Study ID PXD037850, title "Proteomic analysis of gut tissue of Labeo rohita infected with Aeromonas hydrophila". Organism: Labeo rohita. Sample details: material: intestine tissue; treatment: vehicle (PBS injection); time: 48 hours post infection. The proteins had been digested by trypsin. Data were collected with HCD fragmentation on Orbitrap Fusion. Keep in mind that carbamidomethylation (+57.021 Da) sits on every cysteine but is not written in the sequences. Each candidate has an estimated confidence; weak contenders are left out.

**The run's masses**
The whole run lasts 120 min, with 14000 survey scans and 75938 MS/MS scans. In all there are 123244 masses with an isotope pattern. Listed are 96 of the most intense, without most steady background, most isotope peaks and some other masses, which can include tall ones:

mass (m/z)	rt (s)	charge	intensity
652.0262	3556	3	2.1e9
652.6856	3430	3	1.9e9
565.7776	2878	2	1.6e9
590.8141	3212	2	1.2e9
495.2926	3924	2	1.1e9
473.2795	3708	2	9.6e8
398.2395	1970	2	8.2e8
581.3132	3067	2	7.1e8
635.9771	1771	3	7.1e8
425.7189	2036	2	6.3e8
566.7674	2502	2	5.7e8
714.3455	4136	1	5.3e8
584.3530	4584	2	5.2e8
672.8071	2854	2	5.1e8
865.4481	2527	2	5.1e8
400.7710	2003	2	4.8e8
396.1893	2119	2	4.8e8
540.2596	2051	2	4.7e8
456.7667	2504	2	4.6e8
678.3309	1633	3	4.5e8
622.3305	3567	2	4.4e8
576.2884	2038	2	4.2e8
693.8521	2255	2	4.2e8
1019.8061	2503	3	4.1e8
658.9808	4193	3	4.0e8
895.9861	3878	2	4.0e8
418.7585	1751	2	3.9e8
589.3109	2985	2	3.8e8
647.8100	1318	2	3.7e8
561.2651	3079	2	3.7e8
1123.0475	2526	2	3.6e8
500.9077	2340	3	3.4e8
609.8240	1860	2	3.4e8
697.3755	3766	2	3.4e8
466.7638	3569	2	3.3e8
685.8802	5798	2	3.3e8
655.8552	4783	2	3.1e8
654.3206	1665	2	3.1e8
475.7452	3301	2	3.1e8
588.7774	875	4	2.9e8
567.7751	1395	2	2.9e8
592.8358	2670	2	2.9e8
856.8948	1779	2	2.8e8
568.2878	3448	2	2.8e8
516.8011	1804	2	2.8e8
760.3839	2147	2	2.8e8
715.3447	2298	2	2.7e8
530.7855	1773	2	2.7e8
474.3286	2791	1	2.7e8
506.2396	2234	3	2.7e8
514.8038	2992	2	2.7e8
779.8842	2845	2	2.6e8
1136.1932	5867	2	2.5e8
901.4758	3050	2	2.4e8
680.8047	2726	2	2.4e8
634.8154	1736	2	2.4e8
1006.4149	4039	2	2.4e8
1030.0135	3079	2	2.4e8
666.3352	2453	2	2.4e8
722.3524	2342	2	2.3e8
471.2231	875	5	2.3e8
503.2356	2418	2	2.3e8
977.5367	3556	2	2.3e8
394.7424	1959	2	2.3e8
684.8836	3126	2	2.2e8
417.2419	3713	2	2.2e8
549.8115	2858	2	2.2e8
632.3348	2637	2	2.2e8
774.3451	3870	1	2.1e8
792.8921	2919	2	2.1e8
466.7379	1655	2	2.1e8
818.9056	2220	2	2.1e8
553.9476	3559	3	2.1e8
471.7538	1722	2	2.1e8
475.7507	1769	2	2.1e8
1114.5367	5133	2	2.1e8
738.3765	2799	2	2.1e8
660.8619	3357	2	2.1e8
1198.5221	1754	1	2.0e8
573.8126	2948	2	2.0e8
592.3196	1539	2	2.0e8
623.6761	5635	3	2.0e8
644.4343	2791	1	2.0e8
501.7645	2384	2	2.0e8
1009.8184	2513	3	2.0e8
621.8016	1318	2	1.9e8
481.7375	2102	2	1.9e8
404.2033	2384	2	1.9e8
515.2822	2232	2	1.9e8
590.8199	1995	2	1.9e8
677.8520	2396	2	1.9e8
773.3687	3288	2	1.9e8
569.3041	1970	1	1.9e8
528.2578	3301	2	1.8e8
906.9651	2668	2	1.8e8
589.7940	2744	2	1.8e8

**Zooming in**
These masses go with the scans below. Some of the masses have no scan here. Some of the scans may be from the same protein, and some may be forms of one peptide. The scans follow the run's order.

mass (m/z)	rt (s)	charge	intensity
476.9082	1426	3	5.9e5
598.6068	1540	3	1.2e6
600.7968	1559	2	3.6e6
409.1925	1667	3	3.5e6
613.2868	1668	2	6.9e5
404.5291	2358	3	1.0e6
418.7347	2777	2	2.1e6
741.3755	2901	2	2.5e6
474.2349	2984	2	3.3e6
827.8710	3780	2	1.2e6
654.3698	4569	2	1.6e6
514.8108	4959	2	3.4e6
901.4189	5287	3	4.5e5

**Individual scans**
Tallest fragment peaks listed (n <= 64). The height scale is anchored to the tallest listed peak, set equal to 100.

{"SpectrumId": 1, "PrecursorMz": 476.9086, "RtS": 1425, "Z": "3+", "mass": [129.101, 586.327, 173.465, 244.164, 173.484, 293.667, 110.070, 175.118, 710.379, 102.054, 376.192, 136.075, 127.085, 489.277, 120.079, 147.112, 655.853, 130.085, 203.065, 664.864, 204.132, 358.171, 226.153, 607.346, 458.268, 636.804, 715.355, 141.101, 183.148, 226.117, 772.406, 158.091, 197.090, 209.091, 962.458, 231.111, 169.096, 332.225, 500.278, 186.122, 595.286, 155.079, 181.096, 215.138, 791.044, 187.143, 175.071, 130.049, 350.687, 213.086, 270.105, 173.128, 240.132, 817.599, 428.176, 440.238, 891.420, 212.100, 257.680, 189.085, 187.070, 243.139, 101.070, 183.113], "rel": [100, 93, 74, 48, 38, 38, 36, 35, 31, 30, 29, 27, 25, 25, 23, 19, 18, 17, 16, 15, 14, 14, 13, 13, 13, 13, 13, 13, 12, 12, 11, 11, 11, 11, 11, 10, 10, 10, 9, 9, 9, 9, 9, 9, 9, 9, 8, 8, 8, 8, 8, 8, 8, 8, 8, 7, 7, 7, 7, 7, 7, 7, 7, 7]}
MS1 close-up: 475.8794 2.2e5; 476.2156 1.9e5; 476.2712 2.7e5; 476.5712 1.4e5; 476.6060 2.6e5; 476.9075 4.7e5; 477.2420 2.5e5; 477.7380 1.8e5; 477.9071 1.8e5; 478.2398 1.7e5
Fragment matches:
y5 586.327
y5++ 293.667
y1 175.118
Imm-E 102.054
y3 376.192
y4 489.277
b3 358.171
b2-NH3 226.117
y1-NH3 158.091
Likeliest peptide: NKDPTTGEPLNSR
Probability: 0.90
Competing matches: none close

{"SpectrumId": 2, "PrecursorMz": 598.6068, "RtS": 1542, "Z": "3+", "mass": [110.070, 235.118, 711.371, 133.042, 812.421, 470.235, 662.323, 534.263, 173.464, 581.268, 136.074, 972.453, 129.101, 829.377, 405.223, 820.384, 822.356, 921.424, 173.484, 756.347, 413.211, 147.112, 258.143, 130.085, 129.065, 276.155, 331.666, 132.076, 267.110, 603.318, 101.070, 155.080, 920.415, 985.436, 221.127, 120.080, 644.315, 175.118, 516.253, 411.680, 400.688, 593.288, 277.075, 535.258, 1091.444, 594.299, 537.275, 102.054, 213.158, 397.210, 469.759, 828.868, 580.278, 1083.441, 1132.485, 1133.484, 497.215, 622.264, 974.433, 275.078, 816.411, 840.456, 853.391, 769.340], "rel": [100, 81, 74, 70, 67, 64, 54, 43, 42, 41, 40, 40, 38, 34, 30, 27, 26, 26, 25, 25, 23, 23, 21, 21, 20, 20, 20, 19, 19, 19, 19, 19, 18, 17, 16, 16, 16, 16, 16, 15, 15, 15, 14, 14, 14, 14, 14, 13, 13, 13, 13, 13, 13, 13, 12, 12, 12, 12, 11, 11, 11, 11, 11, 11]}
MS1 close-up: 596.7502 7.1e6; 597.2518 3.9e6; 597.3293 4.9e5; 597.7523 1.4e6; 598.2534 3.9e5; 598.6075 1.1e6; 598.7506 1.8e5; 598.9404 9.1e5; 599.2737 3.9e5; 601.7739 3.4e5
Fragment matches:
Imm-H 110.070
b2 235.118
y6 711.371
Imm-C(cam) 133.042
y7 812.421
y4 470.235
b6 662.323
b5 534.263
y5-NH3 581.268
y8 972.453
y1-H2O 129.101
b4 405.223
b7 822.356
y3 413.211
y1 147.112
y2-H2O 258.143
y1-NH3 130.085
y2 276.155
b6++ 331.666
internal-HE 267.110
Imm-Q 101.070
internal-PG 155.080
b6-H2O 644.315
b5-H2O 516.253
b7++ 411.680
Imm-E 102.054
internal-PGIE 397.210
y14++ 828.868
y5-H2O 580.278
b9 1083.441
y9 1132.485
y9 isotope 1133.484
y10-NH3++ 622.264
Likeliest peptide: HPGIEQCCTLQGHEK
Probability: 0.99
Competing matches: none close

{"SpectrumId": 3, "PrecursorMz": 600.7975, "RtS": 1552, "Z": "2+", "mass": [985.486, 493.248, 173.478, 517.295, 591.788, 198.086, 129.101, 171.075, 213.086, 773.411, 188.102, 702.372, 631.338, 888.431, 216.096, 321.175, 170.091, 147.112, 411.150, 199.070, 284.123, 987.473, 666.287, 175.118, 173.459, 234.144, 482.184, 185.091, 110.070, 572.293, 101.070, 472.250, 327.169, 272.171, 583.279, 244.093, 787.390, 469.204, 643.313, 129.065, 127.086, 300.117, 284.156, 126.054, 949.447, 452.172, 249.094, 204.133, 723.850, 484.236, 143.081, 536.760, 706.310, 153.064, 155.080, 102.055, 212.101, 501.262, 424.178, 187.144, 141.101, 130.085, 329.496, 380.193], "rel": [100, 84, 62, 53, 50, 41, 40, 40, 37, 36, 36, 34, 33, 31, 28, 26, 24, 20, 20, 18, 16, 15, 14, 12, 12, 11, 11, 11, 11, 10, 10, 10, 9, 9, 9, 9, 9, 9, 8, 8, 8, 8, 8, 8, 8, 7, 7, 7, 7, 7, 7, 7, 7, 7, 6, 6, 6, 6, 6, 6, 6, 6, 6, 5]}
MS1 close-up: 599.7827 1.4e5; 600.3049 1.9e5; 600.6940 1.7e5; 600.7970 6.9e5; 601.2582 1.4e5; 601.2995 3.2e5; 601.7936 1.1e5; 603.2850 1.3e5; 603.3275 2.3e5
Fragment matches:
y10 985.486
y10++ 493.248
y5 517.295
p-H2O++ 591.788
b2-H2O 198.086
y1-H2O 129.101
internal-PD 213.086
y8 773.411
a2 188.102
y7 702.372
y6 631.338
y9 888.431
b2 216.096
y3 321.175
y1 147.112
b4-NH3 411.150
b2-NH3 199.070
internal-PDA 284.123
y2 234.144
b5-NH3 482.184
internal-SP 185.091
a1 101.070
internal-PDAAN 469.204
internal-SPD 300.117
internal-AA 143.081
y11++ 536.760
internal-NP 212.101
y1-NH3 130.085
Likeliest peptide: QSPDAANPVSSK
Probability: 0.99
Competing matches: none close

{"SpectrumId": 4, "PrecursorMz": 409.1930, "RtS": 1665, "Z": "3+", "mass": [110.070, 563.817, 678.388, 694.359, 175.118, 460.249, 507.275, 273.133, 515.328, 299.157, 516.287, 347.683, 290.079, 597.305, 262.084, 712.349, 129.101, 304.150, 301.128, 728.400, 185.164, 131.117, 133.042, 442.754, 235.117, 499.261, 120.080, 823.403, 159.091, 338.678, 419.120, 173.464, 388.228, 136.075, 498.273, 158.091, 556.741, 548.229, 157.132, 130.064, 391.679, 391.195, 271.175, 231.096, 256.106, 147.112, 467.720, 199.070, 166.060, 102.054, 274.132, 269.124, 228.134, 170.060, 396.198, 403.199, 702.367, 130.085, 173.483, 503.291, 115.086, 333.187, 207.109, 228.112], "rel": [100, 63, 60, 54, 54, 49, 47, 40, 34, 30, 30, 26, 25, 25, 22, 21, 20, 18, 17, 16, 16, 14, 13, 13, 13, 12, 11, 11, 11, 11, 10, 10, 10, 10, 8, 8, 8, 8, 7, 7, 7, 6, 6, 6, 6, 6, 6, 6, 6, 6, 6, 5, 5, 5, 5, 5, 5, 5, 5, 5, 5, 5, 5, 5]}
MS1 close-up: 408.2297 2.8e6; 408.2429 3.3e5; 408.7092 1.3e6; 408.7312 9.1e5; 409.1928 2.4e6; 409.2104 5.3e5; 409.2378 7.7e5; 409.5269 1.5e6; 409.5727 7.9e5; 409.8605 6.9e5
Fragment matches:
Imm-H 110.070
y6 694.359
y1 175.118
y4 460.249
y5++ 299.157
y6++ 347.683
y5 597.305
Imm-C(cam) 133.042
y7 823.403
y6-H2O++ 338.678
internal-CEE 419.120
y1-NH3 158.091
y9++ 556.741
y9-NH3++ 548.229
b2-H2O 256.106
y8-H2O++ 467.720
Imm-E 102.054
y7-H2O++ 403.199
Likeliest peptide: LCEEPHGIDR
Probability: 0.99
Competing matches: none close

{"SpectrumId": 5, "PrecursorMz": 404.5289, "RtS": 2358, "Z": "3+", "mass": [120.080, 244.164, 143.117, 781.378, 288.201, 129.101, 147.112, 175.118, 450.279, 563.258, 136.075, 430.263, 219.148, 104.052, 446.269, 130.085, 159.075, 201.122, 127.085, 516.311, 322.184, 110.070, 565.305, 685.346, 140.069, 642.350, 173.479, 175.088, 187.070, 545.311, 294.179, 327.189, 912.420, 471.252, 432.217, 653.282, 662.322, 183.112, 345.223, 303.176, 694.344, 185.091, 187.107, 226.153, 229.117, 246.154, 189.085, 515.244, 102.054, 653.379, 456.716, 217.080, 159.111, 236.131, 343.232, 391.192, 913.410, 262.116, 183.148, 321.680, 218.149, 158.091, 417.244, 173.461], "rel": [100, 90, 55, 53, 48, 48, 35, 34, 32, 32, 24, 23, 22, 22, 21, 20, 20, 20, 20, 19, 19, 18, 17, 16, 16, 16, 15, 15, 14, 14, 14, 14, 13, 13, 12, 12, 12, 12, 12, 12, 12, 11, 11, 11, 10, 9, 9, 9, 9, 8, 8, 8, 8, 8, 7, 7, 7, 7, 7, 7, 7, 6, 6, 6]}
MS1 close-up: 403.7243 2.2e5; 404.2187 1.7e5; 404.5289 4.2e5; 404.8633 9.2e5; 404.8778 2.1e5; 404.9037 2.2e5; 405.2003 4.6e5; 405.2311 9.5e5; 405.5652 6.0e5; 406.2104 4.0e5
Fragment matches:
Imm-F 120.080
y6 781.378
y1-H2O 129.101
y1 147.112
y3 450.279
Imm-M 104.052
y1-NH3 130.085
a2 201.122
y4 565.305
y7 912.420
y5 694.344
b2 229.117
Imm-E 102.054
y7++ 456.716
y6++ 391.192
Likeliest peptide: LDAMSEDFRK
Probability: 0.99
Competing matches: none close

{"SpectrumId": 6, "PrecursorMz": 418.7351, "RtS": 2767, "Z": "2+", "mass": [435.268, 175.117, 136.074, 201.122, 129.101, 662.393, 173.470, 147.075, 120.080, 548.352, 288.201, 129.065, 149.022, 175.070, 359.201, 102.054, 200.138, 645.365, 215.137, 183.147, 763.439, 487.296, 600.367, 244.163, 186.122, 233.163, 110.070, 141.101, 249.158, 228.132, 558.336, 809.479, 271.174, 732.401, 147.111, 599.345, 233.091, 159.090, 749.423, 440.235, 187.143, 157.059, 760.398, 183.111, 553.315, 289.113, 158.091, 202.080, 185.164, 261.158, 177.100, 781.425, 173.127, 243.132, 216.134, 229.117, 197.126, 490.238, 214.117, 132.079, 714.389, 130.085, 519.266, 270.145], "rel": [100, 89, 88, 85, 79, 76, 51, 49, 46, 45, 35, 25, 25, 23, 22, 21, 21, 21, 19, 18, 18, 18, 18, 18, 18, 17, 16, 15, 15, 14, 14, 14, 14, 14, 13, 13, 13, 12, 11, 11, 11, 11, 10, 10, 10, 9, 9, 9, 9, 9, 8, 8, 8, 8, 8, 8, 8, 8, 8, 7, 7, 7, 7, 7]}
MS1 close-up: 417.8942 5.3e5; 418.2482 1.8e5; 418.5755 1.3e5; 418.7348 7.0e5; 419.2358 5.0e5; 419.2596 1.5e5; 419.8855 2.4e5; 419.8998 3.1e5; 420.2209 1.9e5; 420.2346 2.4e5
Fragment matches:
y3 435.268
y1 175.117
y5 662.393
a2 147.075
Imm-F 120.080
y4 548.352
y2 288.201
b2 175.070
y5-NH3 645.365
y2-NH3 271.174
y6-NH3 732.401
y6 749.423
b2-H2O 157.059
b3 289.113
y1-NH3 158.091
Likeliest peptide: SSNIFLR
Probability: 0.99
Competing matches: none close

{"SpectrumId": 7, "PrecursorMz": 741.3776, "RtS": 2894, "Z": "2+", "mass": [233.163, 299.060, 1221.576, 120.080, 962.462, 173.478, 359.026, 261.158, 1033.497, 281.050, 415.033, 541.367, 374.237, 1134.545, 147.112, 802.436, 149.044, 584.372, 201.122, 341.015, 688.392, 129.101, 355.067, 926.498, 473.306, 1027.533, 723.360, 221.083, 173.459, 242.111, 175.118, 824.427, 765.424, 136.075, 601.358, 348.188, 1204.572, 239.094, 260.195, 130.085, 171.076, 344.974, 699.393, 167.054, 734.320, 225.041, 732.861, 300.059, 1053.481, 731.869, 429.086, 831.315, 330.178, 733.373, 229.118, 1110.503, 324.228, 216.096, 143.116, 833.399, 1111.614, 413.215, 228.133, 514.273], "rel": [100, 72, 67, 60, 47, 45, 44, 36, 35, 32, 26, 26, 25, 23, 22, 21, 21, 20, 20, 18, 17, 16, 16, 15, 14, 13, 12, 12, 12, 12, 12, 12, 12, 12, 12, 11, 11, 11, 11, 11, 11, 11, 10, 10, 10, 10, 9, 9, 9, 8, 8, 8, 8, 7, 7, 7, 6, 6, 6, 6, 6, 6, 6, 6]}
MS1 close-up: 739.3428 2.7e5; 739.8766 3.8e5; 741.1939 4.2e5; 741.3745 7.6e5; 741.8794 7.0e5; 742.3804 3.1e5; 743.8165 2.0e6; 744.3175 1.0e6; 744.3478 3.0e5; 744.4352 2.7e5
Fragment matches:
a2 233.163
y11 1221.576
Imm-F 120.080
y8 962.462
b2 261.158
y9 1033.497
y3 374.237
y10 1134.545
y1 147.112
y7 802.436
internal-LS 201.122
y6 688.392
y1-H2O 129.101
y4 473.306
y5 601.358
b3 348.188
y2 260.195
y1-NH3 130.085
p-NH3++ 732.861
b3-H2O 330.178
internal-SQ 216.096
internal-QV 228.133
Likeliest peptide: FLSTACNSQVNLK
Probability: 0.99
Competing matches: none close

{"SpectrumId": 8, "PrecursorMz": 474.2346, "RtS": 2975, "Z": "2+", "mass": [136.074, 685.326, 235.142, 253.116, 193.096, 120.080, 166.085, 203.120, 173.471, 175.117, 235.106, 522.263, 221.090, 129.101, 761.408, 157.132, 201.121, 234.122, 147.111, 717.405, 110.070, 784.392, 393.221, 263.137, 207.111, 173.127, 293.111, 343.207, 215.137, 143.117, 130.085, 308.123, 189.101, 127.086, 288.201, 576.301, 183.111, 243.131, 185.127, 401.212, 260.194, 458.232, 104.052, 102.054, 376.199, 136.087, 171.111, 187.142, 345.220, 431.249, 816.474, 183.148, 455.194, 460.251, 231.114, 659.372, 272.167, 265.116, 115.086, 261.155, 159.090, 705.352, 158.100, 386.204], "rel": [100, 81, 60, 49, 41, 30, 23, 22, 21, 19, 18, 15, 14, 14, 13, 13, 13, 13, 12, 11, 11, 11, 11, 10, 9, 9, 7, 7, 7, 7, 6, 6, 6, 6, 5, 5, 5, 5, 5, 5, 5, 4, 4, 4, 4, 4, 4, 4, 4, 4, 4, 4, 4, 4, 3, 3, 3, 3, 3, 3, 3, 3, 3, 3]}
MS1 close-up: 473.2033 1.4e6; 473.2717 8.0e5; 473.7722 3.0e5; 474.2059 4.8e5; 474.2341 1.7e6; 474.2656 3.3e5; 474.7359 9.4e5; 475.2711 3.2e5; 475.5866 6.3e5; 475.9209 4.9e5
Fragment matches:
Imm-Y 136.074
y5 685.326
a2 235.142
Imm-F 120.080
y1 175.117
y4 522.263
y6 784.392
y3 393.221
b2 263.137
internal-YE 293.111
Imm-E 102.054
y3-NH3 376.199
internal-YE-CO 265.116
Likeliest peptide: YVYEFAR
Probability: 0.98
Competing matches: none close

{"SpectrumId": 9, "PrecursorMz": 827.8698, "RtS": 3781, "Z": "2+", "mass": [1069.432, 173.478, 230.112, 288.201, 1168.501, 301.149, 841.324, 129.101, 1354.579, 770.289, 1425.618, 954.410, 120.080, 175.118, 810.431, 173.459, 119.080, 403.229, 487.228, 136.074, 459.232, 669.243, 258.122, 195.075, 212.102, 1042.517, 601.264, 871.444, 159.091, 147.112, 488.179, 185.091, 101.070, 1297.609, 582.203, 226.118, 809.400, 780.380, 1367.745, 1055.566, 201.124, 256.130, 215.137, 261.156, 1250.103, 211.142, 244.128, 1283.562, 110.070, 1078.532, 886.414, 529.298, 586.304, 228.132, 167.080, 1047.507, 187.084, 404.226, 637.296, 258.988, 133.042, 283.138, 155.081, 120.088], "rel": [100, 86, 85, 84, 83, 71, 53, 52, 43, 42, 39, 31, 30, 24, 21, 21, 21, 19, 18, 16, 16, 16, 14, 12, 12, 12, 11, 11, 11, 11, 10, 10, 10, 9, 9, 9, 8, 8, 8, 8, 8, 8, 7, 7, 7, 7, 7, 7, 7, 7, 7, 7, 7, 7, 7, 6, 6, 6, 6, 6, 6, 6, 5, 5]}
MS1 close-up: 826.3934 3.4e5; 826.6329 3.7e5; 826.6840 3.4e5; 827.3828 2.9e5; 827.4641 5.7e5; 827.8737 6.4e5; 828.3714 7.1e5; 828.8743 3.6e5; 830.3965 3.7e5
Fragment matches:
y9 1069.432
b2 230.112
y10 1168.501
b3 301.149
y7 841.324
y11 1354.579
y6 770.289
y12 1425.618
y8 954.410
y1 175.118
b4 487.228
a4 459.232
y5 669.243
internal-AW 258.122
b2-H2O 212.102
Imm-W 159.091
Imm-Q 101.070
y4 582.203
Imm-C(cam) 133.042
b3-H2O 283.138
Likeliest peptide: TQAWVDLATSCCSR
Probability: 0.99
Competing matches: none close

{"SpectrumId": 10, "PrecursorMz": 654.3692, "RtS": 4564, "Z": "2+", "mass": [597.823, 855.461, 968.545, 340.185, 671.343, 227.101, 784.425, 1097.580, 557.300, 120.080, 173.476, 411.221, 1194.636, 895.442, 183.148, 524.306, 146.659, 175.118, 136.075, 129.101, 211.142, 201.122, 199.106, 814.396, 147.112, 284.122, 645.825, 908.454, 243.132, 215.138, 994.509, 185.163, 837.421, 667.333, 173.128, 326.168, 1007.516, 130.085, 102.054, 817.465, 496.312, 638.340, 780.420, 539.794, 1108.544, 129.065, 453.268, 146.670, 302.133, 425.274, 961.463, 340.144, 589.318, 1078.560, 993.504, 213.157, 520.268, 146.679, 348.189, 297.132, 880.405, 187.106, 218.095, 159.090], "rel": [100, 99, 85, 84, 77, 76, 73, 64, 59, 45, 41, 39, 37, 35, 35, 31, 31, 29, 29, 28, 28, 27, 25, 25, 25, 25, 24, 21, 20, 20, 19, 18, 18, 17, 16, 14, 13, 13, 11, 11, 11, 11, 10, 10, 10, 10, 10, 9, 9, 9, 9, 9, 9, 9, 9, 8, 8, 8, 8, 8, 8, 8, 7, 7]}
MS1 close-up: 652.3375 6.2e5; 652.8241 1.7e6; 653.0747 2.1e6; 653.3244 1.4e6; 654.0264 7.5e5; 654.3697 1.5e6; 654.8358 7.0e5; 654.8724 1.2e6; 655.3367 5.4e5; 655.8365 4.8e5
Fragment matches:
y11++ 597.823
y8 855.461
y9 968.545
b3 340.185
y6 671.343
internal-PE 227.101
y7 784.425
y10 1097.580
y5 557.300
internal-PELA 411.221
y11 1194.636
a2 183.148
b5 524.306
y1 175.118
b2 211.142
internal-PE-CO 199.106
internal-EL 243.132
internal-EL-CO 215.138
Imm-E 102.054
a5 496.312
b4 453.268
a4 425.274
Likeliest peptide: IPELAINPLGDR
Probability: 0.99
Competing matches: none close

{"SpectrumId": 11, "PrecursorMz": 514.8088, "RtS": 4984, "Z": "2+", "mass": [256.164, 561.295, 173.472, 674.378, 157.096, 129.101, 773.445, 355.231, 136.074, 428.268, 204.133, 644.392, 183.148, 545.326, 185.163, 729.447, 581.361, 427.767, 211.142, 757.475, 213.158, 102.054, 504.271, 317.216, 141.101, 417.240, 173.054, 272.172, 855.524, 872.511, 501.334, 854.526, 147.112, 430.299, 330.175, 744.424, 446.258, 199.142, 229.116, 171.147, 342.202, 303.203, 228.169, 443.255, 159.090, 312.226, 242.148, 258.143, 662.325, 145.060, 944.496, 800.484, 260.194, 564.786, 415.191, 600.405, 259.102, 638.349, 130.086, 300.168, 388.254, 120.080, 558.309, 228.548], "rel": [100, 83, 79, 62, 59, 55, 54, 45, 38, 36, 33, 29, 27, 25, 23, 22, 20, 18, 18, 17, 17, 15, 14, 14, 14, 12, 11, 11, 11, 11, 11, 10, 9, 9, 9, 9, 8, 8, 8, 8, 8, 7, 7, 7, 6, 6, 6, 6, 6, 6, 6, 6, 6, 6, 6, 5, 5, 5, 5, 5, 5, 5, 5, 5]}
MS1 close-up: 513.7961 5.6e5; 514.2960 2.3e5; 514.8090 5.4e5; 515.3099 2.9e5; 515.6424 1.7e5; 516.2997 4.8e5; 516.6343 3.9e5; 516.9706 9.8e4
Fragment matches: nothing assigned
Likeliest peptide: no confident match
Part of the spectrum fits: KLEPIYAEVAGLLK, charge 3, m/z 515.31; its peaks: y1 147.112, y4 430.299, y6 600.405, y7 729.447, b6 744.424, y8 800.484

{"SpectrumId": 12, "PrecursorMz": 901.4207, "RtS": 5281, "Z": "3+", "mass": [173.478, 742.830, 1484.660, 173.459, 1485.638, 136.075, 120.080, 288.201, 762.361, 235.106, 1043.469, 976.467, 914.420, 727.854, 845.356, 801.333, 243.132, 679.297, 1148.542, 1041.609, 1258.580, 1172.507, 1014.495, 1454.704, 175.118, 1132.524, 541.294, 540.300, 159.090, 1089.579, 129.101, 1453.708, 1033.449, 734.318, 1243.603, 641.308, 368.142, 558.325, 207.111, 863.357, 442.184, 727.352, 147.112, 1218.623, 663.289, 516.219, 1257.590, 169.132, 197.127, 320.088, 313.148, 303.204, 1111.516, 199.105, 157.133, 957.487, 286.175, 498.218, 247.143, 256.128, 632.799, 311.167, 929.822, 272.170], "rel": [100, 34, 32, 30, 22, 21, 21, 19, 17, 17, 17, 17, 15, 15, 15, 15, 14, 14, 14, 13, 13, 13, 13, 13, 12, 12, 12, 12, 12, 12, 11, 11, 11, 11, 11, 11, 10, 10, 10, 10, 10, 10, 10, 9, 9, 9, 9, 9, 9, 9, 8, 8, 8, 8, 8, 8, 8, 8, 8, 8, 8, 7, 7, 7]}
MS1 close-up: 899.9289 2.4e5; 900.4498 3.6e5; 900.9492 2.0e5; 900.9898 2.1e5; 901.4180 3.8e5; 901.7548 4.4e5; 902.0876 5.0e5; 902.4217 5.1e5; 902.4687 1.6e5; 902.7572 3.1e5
Fragment matches:
y12++ 742.830
y12 1484.660
Imm-Y 136.075
y8 1043.469
b9 976.467
y7 914.420
b8-H2O 845.356
y6 801.333
b6 679.297
y9 1172.507
internal-PSLLE 540.300
y1-H2O 129.101
y12-NH3++ 734.318
y5 641.308
y1 147.112
internal-PTN 313.148
Likeliest peptide: YSADELPSLLEPTNEEICTEYTK
Probability: 0.90
Competing matches: none close

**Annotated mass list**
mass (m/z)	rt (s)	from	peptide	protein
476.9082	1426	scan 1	NKDPTTGEPLNSR	Calcineurin B homologous 1 (A0A498LVS8)
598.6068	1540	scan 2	HPGIEQCCTLQGHEK	Vitamin D-binding protein (A0ABQ8MNP1)
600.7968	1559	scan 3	QSPDAANPVSSK	Vitamin D-binding protein (A0ABQ8MNP1)
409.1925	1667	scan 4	LCEEPHGIDR	Vitamin D-binding protein (A0ABQ8MNP1)
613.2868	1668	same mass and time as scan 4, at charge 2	LCEEPHGIDR	Vitamin D-binding protein (A0ABQ8MNP1)
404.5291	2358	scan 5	LDAMSEDFRK	Vitamin D-binding protein (A0ABQ8MNP1)
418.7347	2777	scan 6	SSNIFLR	Vitamin D-binding protein (A0ABQ8MNP1)
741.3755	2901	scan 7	FLSTACNSQVNLK	Vitamin D-binding protein (A0ABQ8MNP1)
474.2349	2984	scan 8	YVYEFAR	Vitamin D-binding protein (A0ABQ8MNP1)
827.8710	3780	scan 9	TQAWVDLATSCCSR	Vitamin D-binding protein (A0ABQ8MNP1)
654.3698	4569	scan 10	IPELAINPLGDR	Calcineurin B homologous 1 (A0A498LVS8)
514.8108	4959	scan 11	unknown	-
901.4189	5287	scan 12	YSADELPSLLEPTNEEICTEYTK	Vitamin D-binding protein (A0ABQ8MNP1)

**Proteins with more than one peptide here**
- Scans 1 and 10: 2 peptides of Calcineurin B homologous 1 (ROHU_011053, A0A498LVS8). These scans cover residues 54-65 and 99-111 of its 195 residues.
- Scans 2, 3, 4, 5, 6, 7, 8, 9 and 12: 9 peptides of Vitamin D-binding protein (H4Q32_002668, A0ABQ8MNP1). These scans cover residues 103-117, 126-148, 157-163, 206-225, 286-295, 317-338 and 428-441 of its 463 residues.